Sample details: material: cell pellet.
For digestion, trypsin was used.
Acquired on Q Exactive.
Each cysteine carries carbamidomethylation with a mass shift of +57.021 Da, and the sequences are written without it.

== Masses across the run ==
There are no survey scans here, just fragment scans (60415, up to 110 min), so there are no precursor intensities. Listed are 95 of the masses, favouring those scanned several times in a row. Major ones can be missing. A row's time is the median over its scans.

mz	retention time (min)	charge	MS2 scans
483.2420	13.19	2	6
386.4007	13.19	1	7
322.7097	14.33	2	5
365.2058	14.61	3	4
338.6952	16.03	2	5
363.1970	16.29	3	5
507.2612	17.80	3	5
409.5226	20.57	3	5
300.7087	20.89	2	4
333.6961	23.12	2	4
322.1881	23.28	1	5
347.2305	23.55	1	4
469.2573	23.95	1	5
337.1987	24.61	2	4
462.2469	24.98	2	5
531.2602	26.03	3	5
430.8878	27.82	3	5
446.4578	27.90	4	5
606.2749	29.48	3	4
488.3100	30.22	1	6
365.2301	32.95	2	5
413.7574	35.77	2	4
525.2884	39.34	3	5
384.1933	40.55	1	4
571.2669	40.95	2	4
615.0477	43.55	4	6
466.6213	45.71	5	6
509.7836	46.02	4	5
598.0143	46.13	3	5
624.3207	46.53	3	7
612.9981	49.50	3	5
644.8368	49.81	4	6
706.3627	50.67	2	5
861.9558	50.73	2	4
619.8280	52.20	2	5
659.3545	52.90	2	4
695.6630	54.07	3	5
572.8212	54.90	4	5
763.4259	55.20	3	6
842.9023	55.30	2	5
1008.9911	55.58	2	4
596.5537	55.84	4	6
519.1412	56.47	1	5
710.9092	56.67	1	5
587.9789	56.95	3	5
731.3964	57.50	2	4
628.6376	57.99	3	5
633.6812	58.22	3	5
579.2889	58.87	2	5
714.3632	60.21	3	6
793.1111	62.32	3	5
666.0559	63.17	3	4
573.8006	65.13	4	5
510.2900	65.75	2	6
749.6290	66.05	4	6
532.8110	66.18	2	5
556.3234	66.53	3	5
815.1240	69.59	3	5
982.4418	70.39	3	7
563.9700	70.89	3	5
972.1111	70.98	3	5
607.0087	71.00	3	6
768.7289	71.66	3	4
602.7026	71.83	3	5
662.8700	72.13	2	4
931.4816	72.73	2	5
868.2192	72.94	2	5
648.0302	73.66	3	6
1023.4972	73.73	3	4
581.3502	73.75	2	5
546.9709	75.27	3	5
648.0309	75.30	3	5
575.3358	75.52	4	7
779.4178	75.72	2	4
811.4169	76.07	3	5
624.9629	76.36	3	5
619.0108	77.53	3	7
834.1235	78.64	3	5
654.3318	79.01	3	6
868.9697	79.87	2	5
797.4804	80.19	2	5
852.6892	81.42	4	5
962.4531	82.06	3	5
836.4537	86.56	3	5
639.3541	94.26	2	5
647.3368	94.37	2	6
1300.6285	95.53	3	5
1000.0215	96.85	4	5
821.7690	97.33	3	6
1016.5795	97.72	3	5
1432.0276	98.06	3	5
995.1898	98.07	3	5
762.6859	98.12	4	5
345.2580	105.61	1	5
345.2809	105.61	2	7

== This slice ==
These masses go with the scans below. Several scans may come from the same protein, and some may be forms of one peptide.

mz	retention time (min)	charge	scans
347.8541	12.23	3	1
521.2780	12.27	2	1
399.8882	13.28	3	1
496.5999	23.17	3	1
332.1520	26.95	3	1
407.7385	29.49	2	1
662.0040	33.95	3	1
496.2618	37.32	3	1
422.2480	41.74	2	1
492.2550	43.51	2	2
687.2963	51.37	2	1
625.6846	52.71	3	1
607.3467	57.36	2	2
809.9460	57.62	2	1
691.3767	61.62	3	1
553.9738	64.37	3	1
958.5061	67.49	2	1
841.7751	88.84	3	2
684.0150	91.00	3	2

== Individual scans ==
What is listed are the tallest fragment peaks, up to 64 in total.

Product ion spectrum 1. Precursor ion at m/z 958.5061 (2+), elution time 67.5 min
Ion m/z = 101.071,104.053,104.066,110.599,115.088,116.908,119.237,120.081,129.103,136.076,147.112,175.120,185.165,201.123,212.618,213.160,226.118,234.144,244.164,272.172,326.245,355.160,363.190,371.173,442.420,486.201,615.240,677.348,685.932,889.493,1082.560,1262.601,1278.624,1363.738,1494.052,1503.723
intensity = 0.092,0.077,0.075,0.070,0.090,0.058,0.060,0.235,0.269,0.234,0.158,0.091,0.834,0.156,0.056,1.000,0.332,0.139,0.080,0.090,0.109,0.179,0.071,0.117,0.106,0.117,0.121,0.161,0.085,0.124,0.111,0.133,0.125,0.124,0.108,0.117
Sequences that fit:
1. IVLSPQEMELVNSIESK 99%
From: Signal peptidase I (lepB, A0A0B7GS14, Treponema phagedenis)
Ions assigned: {"y1": 147.11, "y2": 234.14, "y3": 363.19, "y6": 677.35, "y8": 889.49, "y11": 1278.62, "y13": 1503.72, "b2": 213.16, "b3": 326.25, "y1-18": 129.10, "a2": 185.17, "int. LS": 201.12, "int. PQ": 226.12, "int. PQE": 355.16, "int. PQEM": 486.20, "int. PQEME": 615.24, "immonium Q": 101.07, "immonium M": 104.05}

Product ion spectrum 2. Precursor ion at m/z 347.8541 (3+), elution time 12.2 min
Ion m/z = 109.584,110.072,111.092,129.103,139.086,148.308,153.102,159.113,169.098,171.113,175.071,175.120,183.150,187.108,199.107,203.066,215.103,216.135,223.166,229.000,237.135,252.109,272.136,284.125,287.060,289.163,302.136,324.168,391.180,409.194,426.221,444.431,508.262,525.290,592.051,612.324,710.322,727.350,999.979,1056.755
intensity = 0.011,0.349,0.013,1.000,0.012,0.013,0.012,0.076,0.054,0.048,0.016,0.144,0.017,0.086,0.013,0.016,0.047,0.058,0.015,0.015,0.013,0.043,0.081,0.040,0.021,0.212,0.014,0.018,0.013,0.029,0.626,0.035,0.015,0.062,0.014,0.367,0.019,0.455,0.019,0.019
Sequences that fit:
1. SKVDSVHNR 95%
From: Large ribosomal subunit protein bL17 (rplQ, A0A0B7GXM2, Treponema phagedenis)
Ions assigned: {"y1": 175.12, "y2": 289.16, "y3": 426.22, "y4": 525.29, "y5": 612.32, "y6": 727.35, "b2": 216.14, "y2-17": 272.14, "y3-17": 409.19, "y4-17": 508.26, "y6-17": 710.32, "b2-17": 199.11, "int. SV-28": 159.11, "int. SV-18": 169.10, "int. DS-28": 175.07, "int. SV": 187.11, "int. DS": 203.07, "int. VD": 215.10, "int. VH": 237.14, "int. HN": 252.11, "int. VDS-18": 284.13, "int. VDS": 302.14, "int. SVH": 324.17, "immonium H": 110.07}

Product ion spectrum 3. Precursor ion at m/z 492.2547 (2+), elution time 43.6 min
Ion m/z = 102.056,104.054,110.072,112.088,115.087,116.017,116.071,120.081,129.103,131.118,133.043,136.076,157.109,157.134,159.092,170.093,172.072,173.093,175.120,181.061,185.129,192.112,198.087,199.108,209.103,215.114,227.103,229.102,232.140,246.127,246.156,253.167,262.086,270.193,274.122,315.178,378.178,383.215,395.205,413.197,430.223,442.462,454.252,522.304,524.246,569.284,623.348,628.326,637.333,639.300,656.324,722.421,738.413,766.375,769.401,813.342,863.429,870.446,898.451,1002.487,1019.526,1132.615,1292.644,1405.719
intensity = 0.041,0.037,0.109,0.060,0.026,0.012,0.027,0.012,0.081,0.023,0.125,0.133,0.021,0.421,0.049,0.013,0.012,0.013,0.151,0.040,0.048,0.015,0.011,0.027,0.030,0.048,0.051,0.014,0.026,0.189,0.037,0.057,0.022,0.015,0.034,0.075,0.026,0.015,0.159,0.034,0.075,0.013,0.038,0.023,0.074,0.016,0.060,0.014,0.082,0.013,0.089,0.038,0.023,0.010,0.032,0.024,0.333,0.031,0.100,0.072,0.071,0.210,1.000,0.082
Sequences that fit:
1. NM[+15.9949]VTSLFR 90%
From: Large ribosomal subunit protein bL17 (rplQ, A0A0B7GXM2, Treponema phagedenis)
Ions assigned: {"y1": 175.12, "y4": 522.30, "y5": 623.35, "y6": 722.42, "b2": 262.09, "y1-18": 157.11, "b2-64": 198.09, "immonium M": 104.05, "immonium R-17": 112.09, "immonium F": 120.08}

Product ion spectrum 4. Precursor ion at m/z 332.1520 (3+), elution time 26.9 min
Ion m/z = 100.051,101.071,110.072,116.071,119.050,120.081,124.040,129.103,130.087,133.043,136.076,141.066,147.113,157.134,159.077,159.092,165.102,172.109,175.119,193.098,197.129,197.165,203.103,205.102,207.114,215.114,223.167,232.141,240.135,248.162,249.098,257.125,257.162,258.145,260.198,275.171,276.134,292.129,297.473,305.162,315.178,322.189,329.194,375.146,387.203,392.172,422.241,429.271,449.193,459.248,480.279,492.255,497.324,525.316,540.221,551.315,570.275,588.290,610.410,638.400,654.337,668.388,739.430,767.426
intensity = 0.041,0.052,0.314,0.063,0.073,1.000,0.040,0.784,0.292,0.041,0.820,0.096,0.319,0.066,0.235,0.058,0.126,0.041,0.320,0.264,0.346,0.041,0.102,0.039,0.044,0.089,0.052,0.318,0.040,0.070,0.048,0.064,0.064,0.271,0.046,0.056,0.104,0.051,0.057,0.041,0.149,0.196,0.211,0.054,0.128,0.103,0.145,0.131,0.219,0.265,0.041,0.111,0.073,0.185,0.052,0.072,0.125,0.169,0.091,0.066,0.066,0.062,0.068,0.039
Sequences that fit:
1. DAGYEHFR 99%
From: Threonine ammonia-lyase (ilvA, A0A0B7GW96, Treponema phagedenis)
Ions assigned: {"y1": 175.12, "y2": 322.19, "y3": 459.25, "y4": 588.29, "y2-17": 305.16, "y4-18": 570.28, "a2": 159.08, "int. AGY": 292.13, "immonium H": 110.07, "immonium F": 120.08, "immonium Y": 136.08}

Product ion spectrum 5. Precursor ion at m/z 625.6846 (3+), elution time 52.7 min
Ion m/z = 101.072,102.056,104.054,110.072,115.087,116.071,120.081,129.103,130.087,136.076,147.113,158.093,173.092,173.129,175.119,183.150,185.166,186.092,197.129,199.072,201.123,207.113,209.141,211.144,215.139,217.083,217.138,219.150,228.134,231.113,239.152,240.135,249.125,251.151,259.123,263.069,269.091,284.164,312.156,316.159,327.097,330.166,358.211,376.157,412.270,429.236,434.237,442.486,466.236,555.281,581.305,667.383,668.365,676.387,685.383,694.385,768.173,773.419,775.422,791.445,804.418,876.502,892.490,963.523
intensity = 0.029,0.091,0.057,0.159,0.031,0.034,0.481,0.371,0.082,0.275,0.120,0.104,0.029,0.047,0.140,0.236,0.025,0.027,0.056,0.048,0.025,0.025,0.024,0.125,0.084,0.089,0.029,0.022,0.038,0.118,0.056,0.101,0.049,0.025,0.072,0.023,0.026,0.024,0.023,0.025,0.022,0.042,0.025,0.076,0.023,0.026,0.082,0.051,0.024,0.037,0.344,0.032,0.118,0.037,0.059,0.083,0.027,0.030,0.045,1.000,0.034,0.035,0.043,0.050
Sequences that fit:
1. QKVSEIINATPIFTASR 99%
From: Threonine ammonia-lyase (ilvA, A0A0B7GW96, Treponema phagedenis)
Ions assigned: {"y1": 175.12, "y4": 434.24, "y5": 581.31, "y6": 694.39, "y7": 791.45, "y8": 892.49, "y9": 963.52, "b6": 685.38, "y1-17": 158.09, "y3-17": 316.16, "y6-18": 676.39, "y7-18": 773.42, "b2-18": 239.15, "b2-17": 240.14, "b5-17": 555.28, "b6-18": 667.38, "b6-17": 668.37, "a1": 101.07, "int. AT": 173.09, "int. PI-28": 183.15, "int. SE-18": 199.07, "int. PI": 211.14, "int. SE": 217.08, "int. IN": 228.13, "int. FT-18": 231.11, "int. FT": 249.13, "int. SEI-18": 312.16, "int. SEI": 330.17, "int. PIF": 358.21, "int. VSEI": 429.24, "immonium E": 102.06, "immonium F": 120.08}

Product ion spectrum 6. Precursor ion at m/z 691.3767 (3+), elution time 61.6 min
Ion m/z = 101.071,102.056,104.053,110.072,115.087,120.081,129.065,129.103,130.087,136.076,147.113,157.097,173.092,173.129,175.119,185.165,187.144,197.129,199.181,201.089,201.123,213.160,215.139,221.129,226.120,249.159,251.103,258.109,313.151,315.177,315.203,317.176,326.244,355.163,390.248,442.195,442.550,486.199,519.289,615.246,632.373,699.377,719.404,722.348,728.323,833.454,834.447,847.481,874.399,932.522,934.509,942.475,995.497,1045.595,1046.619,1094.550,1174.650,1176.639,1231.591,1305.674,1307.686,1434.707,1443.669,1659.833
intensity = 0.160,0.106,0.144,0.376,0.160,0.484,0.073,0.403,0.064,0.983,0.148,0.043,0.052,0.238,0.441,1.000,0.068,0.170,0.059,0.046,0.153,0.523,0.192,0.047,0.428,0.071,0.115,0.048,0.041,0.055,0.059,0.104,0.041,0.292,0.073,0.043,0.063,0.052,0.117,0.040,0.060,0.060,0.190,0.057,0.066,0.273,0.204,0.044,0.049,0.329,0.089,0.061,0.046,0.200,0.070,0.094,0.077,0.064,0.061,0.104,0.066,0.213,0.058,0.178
Relative to scan 1, the neutral mass is about 156.11 Da heavier. Recurring here: scan 1's b2 and b3. Moved by the same mass: that scan's y2 to 390.25 (y3 here), y3 to 519.29 (y4 here), y6 to 833.45 (y7 here), y8 to 1045.60 (y9 here), y11 to 1434.71 (y12 here).
Sequences that fit:
1. IVLSPQEMELVNSIESKR 99%
From: Signal peptidase I (lepB, A0A0B7GS14, Treponema phagedenis)
Ions assigned: {"y1": 175.12, "y3": 390.25, "y4": 519.29, "y5": 632.37, "y6": 719.40, "y7": 833.45, "y8": 932.52, "y9": 1045.60, "y10": 1174.65, "y11": 1305.67, "y12": 1434.71, "y14": 1659.83, "b2": 213.16, "b3": 326.24, "a2": 185.17, "int. SPQ": 313.15, "int. PQE": 355.16, "int. SPQE": 442.20, "int. PQEM": 486.20, "int. PQEME": 615.25, "immonium Q": 101.07, "immonium E": 102.06, "immonium M": 104.05}

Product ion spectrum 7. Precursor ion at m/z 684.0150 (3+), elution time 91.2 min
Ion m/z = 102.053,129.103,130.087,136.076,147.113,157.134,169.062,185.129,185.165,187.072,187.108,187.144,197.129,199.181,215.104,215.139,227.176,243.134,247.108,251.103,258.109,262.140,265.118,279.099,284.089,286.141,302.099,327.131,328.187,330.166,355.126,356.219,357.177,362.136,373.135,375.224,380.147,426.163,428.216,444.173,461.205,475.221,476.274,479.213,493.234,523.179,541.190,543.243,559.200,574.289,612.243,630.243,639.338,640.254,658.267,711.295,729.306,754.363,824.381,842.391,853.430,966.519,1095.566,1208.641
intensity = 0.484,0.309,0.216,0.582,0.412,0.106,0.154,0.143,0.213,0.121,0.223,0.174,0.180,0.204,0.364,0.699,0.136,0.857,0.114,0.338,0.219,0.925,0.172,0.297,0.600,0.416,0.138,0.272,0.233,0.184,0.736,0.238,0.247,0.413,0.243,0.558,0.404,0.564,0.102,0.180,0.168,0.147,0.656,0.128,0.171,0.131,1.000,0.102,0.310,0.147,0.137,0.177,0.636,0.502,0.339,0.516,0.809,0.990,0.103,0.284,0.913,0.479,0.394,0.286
Sequences that fit:
1. EGDAADVAILELVDYTLDK 99%
From: Large ribosomal subunit protein bL17 (rplQ, A0A0B7GXM2, Treponema phagedenis)
Ions assigned: {"y1": 147.11, "y2": 262.14, "y3": 375.22, "y4": 476.27, "y5": 639.34, "y6": 754.36, "y7": 853.43, "y8": 966.52, "y9": 1095.57, "y10": 1208.64, "b2": 187.07, "b3": 302.10, "b4": 373.14, "b5": 444.17, "b6": 559.20, "b7": 658.27, "b8": 729.31, "b9": 842.39, "y1-18": 129.10, "y1-17": 130.09, "b2-18": 169.06, "b3-18": 284.09, "b4-18": 355.13, "b5-18": 426.16, "b6-18": 541.19, "b7-18": 640.25, "b8-18": 711.30, "b9-18": 824.38, "a1": 102.05, "int. AI-28": 157.13, "int. AI": 185.13, "int. DV-28": 187.11, "int. TL-28": 187.14, "int. TL-18": 197.13, "int. IL-28": 199.18, "int. DV": 215.10, "int. TL": 215.14, "int. IL": 227.18, "int. LE": 243.13, "int. YT-18": 247.11, "int. DY-28": 251.10, "int. DAA": 258.11, "int. YT": 265.12, "int. DY": 279.10, "int. ADV": 286.14, "int. LVD": 328.19, "int. TLD": 330.17, "int. ILE": 356.22, "int. AADV": 357.18, "int. DYT-18": 362.14, "int. DYT": 380.15, "int. VDYT": 479.21, "int. DYTL": 493.23, "immonium Y": 136.08}

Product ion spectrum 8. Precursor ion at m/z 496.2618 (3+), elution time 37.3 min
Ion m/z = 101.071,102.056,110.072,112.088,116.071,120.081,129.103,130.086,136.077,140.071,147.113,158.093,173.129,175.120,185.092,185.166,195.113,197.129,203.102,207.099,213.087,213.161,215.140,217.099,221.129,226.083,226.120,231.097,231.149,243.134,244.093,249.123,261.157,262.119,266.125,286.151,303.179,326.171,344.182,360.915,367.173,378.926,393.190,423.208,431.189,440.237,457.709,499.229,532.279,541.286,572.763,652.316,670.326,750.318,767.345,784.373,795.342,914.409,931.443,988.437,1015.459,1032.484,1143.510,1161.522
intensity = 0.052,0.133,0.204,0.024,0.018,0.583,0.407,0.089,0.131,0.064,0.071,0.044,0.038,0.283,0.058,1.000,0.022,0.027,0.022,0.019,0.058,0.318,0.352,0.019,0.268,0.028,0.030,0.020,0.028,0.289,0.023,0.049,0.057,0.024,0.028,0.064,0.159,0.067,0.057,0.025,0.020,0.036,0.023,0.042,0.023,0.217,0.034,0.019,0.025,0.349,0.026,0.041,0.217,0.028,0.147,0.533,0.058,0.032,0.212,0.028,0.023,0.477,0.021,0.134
Sequences that fit:
1. IVLETFNETHQR 99%
From: Threonine ammonia-lyase (ilvA, A0A0B7GW96, Treponema phagedenis)
Ions assigned: {"y1": 175.12, "y2": 303.18, "y3": 440.24, "y4": 541.29, "y5": 670.33, "y6": 784.37, "y7": 931.44, "y8": 1032.48, "y9": 1161.52, "b2": 213.16, "y1-17": 158.09, "y2-17": 286.15, "y3-17": 423.21, "y5-18": 652.32, "y6-17": 767.35, "y7-17": 914.41, "y7-17^2": 457.71, "y8-17": 1015.46, "y9-18": 1143.51, "y9-17^2": 572.76, "a2": 185.17, "int. ET-28": 203.10, "int. ET-18": 213.09, "int. LE-28": 215.14, "int. TF-28": 221.13, "int. NE-18": 226.08, "int. ET": 231.10, "int. LE": 243.13, "int. NE": 244.09, "int. TF": 249.12, "int. FN": 262.12, "int. HQ": 266.13, "int. LET-18": 326.17, "int. LET": 344.18, "int. THQ": 367.17, "immonium Q": 101.07, "immonium E": 102.06, "immonium H": 110.07, "immonium R-17": 112.09, "immonium F": 120.08}

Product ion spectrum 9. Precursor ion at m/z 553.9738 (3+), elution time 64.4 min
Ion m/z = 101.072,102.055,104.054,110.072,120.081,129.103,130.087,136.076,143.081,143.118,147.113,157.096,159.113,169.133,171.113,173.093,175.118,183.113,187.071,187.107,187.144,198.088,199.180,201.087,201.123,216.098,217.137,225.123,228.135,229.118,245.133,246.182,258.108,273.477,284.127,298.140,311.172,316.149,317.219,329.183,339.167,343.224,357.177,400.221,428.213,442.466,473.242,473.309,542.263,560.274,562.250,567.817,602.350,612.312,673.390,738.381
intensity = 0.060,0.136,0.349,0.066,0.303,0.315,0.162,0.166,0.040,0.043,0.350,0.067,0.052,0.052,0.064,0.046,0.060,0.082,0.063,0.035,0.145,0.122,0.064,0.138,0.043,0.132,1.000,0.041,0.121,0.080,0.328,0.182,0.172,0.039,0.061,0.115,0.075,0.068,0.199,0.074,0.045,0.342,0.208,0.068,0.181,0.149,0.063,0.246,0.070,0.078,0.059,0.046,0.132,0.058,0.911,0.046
Sequences that fit:
1. MLLDSVNTIAEGVAVK 99%
From: Threonine ammonia-lyase (ilvA, A0A0B7GW96, Treponema phagedenis)
Ions assigned: {"y1": 147.11, "y2": 246.18, "y3": 317.22, "y3^2": 159.11, "y5": 473.31, "y6": 602.35, "y7": 673.39, "b2": 245.13, "b4": 473.24, "b5": 560.27, "y1-18": 129.10, "y1-17": 130.09, "b5-18": 542.26, "a2": 217.14, "int. VA-28": 143.12, "int. GV": 157.10, "int. VA": 171.11, "int. AE-28": 173.09, "int. EG": 187.07, "int. SV": 187.11, "int. NT-18": 198.09, "int. AE": 201.09, "int. LD-28": 201.12, "int. NT": 216.10, "int. GVA": 228.14, "int. LD": 229.12, "int. AEG": 258.11, "int. LDS-18": 298.14, "int. NTI-18": 311.17, "int. LDS": 316.15, "int. NTI": 329.18, "int. AEGV": 357.18, "int. NTIA": 400.22, "immonium E": 102.06, "immonium M": 104.05}

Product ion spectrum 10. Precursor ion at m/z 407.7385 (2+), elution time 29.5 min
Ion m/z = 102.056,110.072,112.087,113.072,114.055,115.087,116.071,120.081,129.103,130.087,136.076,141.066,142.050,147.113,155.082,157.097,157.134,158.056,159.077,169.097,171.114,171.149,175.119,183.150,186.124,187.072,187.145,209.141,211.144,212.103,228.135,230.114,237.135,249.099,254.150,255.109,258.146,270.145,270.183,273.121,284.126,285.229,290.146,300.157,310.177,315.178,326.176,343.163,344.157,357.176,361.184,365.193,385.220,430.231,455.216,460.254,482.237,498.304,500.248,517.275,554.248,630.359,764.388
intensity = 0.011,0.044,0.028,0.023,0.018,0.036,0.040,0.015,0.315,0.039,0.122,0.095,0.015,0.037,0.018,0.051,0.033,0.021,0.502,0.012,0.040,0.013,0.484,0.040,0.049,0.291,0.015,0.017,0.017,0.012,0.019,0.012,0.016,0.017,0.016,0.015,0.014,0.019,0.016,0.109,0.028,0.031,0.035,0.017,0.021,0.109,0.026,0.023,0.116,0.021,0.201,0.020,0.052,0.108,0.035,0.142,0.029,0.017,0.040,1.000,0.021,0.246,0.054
Sequences that fit:
1. ITGIPGEK 90%
From: Signal peptidase I (lepB, A0A0B7GS14, Treponema phagedenis)
Ions assigned: {"y1": 147.11, "y4": 430.23, "y1-18": 129.10, "y1-17": 130.09, "y2-18": 258.15, "b3-18": 254.15, "a2": 187.15, "immonium E": 102.06}
Likely also present: DALGVADR, charge 2, m/z 408.72; its peaks: y1 175.12, b2 187.07, y2 290.15, b3 300.16, b4 357.18, y3 361.18, y4 460.25, y5 517.28, y6 630.36

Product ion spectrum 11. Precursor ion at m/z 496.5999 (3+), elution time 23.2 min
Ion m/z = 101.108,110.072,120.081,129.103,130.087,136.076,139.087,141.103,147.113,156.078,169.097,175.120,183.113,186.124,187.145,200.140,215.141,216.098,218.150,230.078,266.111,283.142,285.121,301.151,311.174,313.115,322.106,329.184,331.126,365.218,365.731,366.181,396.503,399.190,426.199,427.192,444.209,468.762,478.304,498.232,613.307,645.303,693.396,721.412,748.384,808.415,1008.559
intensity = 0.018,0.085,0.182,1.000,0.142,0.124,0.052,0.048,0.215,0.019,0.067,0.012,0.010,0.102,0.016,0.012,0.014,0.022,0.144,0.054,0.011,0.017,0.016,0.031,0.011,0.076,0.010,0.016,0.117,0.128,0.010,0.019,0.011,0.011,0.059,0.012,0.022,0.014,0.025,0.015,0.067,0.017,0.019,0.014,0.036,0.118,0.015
Sequences that fit: not identified
Seems to contain ions of: GKDNTLFAK, charge 2, m/z 497.27; its peaks: y1 147.11, b2 186.12, y2 218.15, b3 301.15, y3 365.22, y4 478.30, y6 693.40, y7 808.42

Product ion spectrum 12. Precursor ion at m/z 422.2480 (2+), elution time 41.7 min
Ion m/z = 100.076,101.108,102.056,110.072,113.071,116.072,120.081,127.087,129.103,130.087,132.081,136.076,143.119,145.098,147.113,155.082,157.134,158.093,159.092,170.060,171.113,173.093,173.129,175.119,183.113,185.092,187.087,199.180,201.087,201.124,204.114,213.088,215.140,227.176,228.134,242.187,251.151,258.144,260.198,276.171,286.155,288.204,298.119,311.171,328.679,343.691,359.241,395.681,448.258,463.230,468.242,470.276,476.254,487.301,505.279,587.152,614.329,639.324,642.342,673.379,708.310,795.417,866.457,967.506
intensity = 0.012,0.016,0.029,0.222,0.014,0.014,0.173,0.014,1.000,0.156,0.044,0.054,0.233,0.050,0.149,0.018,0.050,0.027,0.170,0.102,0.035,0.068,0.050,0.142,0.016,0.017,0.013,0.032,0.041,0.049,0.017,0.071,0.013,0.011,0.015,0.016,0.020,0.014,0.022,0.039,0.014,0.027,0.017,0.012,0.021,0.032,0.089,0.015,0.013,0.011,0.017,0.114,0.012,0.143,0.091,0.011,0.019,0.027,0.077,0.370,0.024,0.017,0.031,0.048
Sequences that fit:
1. AVWQALR 99%
From: Threonine ammonia-lyase (ilvA, A0A0B7GW96, Treponema phagedenis)
Ions assigned: {"y1": 175.12, "y2": 288.20, "y3": 359.24, "y4": 487.30, "y5": 673.38, "b2": 171.11, "y1-17": 158.09, "y4-17": 470.28, "y5-17^2": 328.68, "a2": 143.12, "immonium W": 159.09}

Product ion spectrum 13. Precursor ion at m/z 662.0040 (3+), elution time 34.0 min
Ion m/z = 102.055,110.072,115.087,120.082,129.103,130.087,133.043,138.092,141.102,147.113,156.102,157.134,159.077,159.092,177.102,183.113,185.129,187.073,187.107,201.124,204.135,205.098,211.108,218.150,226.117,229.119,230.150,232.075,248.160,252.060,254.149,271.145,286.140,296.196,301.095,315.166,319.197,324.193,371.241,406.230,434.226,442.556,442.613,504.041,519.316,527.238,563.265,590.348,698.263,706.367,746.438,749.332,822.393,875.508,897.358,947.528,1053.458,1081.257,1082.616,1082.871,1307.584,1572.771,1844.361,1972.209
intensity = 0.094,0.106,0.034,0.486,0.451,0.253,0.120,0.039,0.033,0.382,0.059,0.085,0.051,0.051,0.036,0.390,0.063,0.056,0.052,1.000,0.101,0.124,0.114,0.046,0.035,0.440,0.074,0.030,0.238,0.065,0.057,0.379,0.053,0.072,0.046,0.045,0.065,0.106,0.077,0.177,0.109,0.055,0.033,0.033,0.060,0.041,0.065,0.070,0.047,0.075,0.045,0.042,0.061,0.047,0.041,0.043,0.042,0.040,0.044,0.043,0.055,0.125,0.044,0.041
Sequences that fit:
1. EVIACSAGNHAQGVALSATK 99%
From: Threonine ammonia-lyase (ilvA, A0A0B7GW96, Treponema phagedenis)
Ions assigned: {"y1": 147.11, "y2": 248.16, "y3": 319.20, "y4": 406.23, "y5": 519.32, "y6": 590.35, "y8": 746.44, "y15^2": 706.37, "b2": 229.12, "y1-18": 129.10, "y1-17": 130.09, "y2-18": 230.15, "b2-18": 211.11, "b3-18": 324.19, "a1": 102.06, "a2": 201.12, "int. IA-28": 157.13, "int. SA": 159.08, "int. IA": 185.13, "int. AC": 232.08, "immonium H": 110.07, "immonium C(cam)": 133.04}

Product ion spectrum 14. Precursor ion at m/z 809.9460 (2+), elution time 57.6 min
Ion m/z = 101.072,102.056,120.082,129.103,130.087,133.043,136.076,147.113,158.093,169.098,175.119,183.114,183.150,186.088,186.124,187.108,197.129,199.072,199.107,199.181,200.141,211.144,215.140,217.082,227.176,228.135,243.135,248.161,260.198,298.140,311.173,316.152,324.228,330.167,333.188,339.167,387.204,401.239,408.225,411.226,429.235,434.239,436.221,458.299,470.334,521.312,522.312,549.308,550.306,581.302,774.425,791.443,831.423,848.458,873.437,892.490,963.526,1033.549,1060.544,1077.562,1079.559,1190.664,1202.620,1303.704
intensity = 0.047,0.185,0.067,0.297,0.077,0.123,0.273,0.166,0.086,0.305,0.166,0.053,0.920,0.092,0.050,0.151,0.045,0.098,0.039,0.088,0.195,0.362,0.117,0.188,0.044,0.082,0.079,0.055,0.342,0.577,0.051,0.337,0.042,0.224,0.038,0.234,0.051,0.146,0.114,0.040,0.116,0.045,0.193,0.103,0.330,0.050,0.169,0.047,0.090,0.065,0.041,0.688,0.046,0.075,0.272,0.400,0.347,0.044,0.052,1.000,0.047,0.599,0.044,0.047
Relative to scan 5, this peptide measures about 256.15 Da lighter. Shared peaks include that scan's y1, y4, y5, y7, y8 and y9. Shifted by that mass: that scan's b6 to 429.24 (b4 here).
Sequences that fit:
1. VSEIINATPIFTASR 99%
From: Threonine ammonia-lyase (ilvA, A0A0B7GW96, Treponema phagedenis)
Ions assigned: {"y1": 175.12, "y3": 333.19, "y4": 434.24, "y5": 581.30, "y7": 791.44, "y8": 892.49, "y9": 963.53, "y10": 1077.56, "y11": 1190.66, "b2": 187.11, "b3": 316.15, "b4": 429.24, "y1-17": 158.09, "y7-17": 774.43, "y10-17": 1060.54, "b2-18": 169.10, "b3-18": 298.14, "b4-18": 411.23, "a4": 401.24, "int. PI-28": 183.15, "int. NA": 186.09, "int. SE-18": 199.07, "int. TP": 199.11, "int. II-28": 199.18, "int. IN-28": 200.14, "int. PI": 211.14, "int. EI-28": 215.14, "int. SE": 217.08, "int. II": 227.18, "int. IN": 228.14, "int. EI": 243.14, "int. SEI": 330.17, "immonium E": 102.06, "immonium F": 120.08}

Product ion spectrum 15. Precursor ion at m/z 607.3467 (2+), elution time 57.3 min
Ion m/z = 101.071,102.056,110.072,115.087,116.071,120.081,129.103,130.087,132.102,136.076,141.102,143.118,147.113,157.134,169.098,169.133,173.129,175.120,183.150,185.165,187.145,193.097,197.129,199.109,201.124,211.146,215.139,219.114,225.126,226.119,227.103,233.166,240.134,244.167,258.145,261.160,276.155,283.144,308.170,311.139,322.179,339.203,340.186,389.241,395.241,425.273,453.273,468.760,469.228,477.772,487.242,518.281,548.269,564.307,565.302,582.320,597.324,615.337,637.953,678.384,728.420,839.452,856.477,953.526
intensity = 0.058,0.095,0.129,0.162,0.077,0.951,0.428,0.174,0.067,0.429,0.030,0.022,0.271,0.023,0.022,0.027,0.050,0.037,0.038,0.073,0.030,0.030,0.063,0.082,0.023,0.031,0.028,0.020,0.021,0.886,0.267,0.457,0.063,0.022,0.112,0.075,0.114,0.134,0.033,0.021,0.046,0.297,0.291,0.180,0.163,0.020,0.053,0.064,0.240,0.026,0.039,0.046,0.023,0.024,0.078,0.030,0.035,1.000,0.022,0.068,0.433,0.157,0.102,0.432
Sequences that fit:
1. IFPQLPEIEK 99%
From: Signal peptidase I (lepB, A0A0B7GS14, Treponema phagedenis)
Ions assigned: {"y1": 147.11, "y2": 276.16, "y3": 389.24, "y4": 518.28, "y5": 615.34, "y5^2": 308.17, "y6": 728.42, "y7": 856.48, "y8": 953.53, "b2": 261.16, "y1-18": 129.10, "y1-17": 130.09, "y2-18": 258.15, "y5-18": 597.32, "y7-17": 839.45, "y8-17^2": 468.76, "a2": 233.17, "int. LP-28": 183.15, "int. PE-28": 199.11, "int. LP": 211.15, "int. PQ": 226.12, "int. PE": 227.10, "int. LPE-18": 322.18, "int. PQL": 339.20, "int. LPE": 340.19, "int. LPEI": 453.27, "int. PEIE": 469.23, "int. PQLPE": 565.30, "int. PQLPEI": 678.38, "immonium Q": 101.07, "immonium E": 102.06, "immonium F": 120.08}

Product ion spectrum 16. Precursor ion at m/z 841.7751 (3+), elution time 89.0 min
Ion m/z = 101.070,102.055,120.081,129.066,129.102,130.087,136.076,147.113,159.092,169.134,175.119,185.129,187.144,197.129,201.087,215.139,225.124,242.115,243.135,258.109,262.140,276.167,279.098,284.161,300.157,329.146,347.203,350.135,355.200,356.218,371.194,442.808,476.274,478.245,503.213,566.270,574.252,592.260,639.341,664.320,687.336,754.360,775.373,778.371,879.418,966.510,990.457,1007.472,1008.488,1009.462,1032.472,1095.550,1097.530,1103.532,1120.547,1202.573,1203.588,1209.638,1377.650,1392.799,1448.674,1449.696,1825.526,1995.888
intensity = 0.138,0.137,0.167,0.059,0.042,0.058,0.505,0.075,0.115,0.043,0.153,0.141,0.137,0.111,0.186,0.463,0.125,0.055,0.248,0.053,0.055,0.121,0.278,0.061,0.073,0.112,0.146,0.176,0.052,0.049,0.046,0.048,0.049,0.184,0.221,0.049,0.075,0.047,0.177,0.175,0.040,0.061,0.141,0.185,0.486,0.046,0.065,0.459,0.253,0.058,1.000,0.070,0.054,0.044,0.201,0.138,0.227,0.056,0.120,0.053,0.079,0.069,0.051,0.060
Relative to scan 7, this peptide measures about 473.28 Da heavier. The peaks in common include that scan's y1, y2, y4, y5, y6, y8 and y9. Shifted by that mass: that scan's b3 to 775.37 (b7 here), b6 to 1032.47 (b10 here), b8 to 1202.57 (b12 here).
Sequences that fit:
1. LGFREGDAADVAILELVDYTLDK 99%
From: Large ribosomal subunit protein bL17 (rplQ, A0A0B7GXM2, Treponema phagedenis)
Ions assigned: {"y1": 147.11, "y2": 262.14, "y4": 476.27, "y5": 639.34, "y6": 754.36, "y8": 966.51, "y9": 1095.55, "b7": 775.37, "b10": 1032.47, "b11^2": 566.27, "b12": 1202.57, "y1-18": 129.10, "y1-17": 130.09, "int. DAA": 258.11, "int. ILE": 356.22, "immonium E": 102.06, "immonium F": 120.08, "immonium Y": 136.08}
Likely also present: ELYDALASTIAEQLQTNWMATR, charge 3, m/z 842.42; its peaks: y1 175.12, b2 243.14, y2 276.17, y3 347.20, y4 478.25, b5 592.26, y5 664.32, y6 778.37, y7 879.42, y8 1007.47, y11 1377.65

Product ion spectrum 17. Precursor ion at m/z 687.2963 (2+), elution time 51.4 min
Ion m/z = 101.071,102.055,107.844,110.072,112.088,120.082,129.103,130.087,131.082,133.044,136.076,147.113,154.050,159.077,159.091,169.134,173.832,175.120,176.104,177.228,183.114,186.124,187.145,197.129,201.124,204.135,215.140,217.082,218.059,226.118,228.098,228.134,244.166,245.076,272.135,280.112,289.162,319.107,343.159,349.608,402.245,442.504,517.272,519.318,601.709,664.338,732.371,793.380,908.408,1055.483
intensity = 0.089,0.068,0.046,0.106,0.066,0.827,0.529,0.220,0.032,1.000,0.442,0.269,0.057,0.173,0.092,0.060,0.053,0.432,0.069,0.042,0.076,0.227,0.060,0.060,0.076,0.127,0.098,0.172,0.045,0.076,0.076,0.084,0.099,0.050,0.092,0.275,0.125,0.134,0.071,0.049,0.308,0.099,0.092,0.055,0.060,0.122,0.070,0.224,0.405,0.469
Sequences that fit:
1. TGCFDEFDINR 99%
From: DNA polymerase III subunit alpha (dnaE, A0A0B7GS92, Treponema phagedenis)
Ions assigned: {"y1": 175.12, "y2": 289.16, "y3": 402.25, "y4": 517.27, "y5": 664.34, "y6": 793.38, "y7": 908.41, "y8": 1055.48, "b2": 159.08, "b3": 319.11, "y2-17": 272.14, "a2": 131.08, "int. DIN": 343.16, "immonium E": 102.06, "immonium R-17": 112.09, "immonium F": 120.08, "immonium C(cam)": 133.04}

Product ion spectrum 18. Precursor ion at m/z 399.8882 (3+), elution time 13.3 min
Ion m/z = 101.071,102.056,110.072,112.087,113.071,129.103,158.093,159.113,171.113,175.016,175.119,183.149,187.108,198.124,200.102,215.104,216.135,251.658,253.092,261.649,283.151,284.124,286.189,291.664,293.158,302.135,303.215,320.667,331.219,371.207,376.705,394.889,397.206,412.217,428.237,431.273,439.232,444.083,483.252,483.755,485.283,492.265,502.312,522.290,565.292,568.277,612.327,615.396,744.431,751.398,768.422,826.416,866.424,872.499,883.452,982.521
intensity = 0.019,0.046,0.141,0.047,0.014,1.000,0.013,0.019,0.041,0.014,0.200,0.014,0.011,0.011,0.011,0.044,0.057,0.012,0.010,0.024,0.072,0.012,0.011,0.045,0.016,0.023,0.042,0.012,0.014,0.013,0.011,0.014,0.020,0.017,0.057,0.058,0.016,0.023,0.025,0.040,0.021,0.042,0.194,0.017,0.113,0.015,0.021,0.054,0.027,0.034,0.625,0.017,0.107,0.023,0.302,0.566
Against scan 2, this peptide measures about 156.10 Da heavier. Recurring here: that scan's b2 and y1. Moved by the same mass: scan 2's y5 to 768.42 (y6 here), y6 to 883.45 (y7 here).
Sequences that fit:
1. SKVDSVHNRR 99%
From: Large ribosomal subunit protein bL17 (rplQ, A0A0B7GXM2, Treponema phagedenis)
Ions assigned: {"y1": 175.12, "y2": 331.22, "y4^2": 291.66, "y6": 768.42, "y7": 883.45, "y8": 982.52, "b2": 216.14, "y1-17": 158.09, "y3-17": 428.24, "y4-17": 565.29, "y4-17^2": 283.15, "y6-17": 751.40, "y7-17": 866.42, "y8-17^2": 483.25, "b2-18": 198.12, "b4-18": 412.22, "int. SV-28": 159.11, "int. SV": 187.11, "int. VD": 215.10, "int. VDS-18": 284.12, "int. VDS": 302.14, "immonium H": 110.07, "immonium R-17": 112.09}
Likely also present: KAQQELAQKR, charge 3, m/z 400.57; its peaks: y2 303.22, y3 431.27, y4 502.31, y5 615.40, y7 872.50

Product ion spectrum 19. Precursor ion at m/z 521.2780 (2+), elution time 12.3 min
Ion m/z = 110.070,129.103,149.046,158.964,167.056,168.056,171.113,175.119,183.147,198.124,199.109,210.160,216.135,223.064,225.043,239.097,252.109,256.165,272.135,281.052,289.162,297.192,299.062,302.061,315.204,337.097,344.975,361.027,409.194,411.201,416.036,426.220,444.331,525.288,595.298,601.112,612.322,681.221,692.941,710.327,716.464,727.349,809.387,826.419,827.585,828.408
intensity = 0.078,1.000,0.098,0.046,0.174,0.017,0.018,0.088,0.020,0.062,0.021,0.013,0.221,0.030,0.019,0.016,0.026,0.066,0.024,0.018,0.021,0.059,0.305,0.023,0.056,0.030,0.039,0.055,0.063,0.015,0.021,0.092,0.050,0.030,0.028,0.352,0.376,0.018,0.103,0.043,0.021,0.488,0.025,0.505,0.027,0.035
The same neutral mass as scan 2, at another charge and at about the same time. The peaks in common include scan 2's b2, y1, y2, y3, y4, y5 and y6.
Sequences that fit:
1. SKVDSVHNR 99%
From: Large ribosomal subunit protein bL17 (rplQ, A0A0B7GXM2, Treponema phagedenis)
Ions assigned: {"y1": 175.12, "y2": 289.16, "y3": 426.22, "y4": 525.29, "y5": 612.32, "y6": 727.35, "y7": 826.42, "b2": 216.14, "b3": 315.20, "y2-17": 272.14, "y3-17": 409.19, "y5-17": 595.30, "y6-17": 710.33, "y7-17": 809.39, "b2-18": 198.12, "b2-17": 199.11, "b3-18": 297.19, "int. HN": 252.11, "immonium H": 110.07}

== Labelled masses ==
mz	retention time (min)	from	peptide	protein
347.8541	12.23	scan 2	SKVDSVHNR	rplQ
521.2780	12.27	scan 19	SKVDSVHNR	rplQ
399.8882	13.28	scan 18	SKVDSVHNRR	rplQ
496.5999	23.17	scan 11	unknown	-
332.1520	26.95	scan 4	DAGYEHFR	ilvA
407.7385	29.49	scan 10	ITGIPGEK	lepB
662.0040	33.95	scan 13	EVIACSAGNHAQGVALSATK	ilvA
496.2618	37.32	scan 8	IVLETFNETHQR	ilvA
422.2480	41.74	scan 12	AVWQALR	ilvA
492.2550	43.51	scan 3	NM[+15.9949]VTSLFR	rplQ
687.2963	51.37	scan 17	TGCFDEFDINR	dnaE
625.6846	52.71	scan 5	QKVSEIINATPIFTASR	ilvA
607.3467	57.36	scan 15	IFPQLPEIEK	lepB
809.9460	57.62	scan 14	VSEIINATPIFTASR	ilvA
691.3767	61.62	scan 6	IVLSPQEMELVNSIESKR	lepB
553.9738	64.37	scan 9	MLLDSVNTIAEGVAVK	ilvA
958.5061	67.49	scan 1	IVLSPQEMELVNSIESK	lepB
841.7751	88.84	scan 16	LGFREGDAADVAILELVDYTLDK	rplQ
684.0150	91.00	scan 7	EGDAADVAILELVDYTLDK	rplQ

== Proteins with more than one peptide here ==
- Scans 1, 6, 10 and 15: 4 peptides of Signal peptidase I (lepB, A0A0B7GS14, Treponema phagedenis). These scans cover residues 119-128, 260-267 and 313-330 of its 562 residues.
- Scans 2, 3, 7, 16, 18 and 19: 5 peptides of Large ribosomal subunit protein bL17 (rplQ, A0A0B7GXM2, Treponema phagedenis). These scans cover residues 23-30, 55-64 and 100-122 of its 163 residues.
- Scans 4, 5, 8, 9, 12, 13 and 14: 7 peptides of Threonine ammonia-lyase (ilvA, A0A0B7GW96, Treponema phagedenis). These scans cover residues 12-28, 66-85, 215-230 and 369-395 of its 399 residues.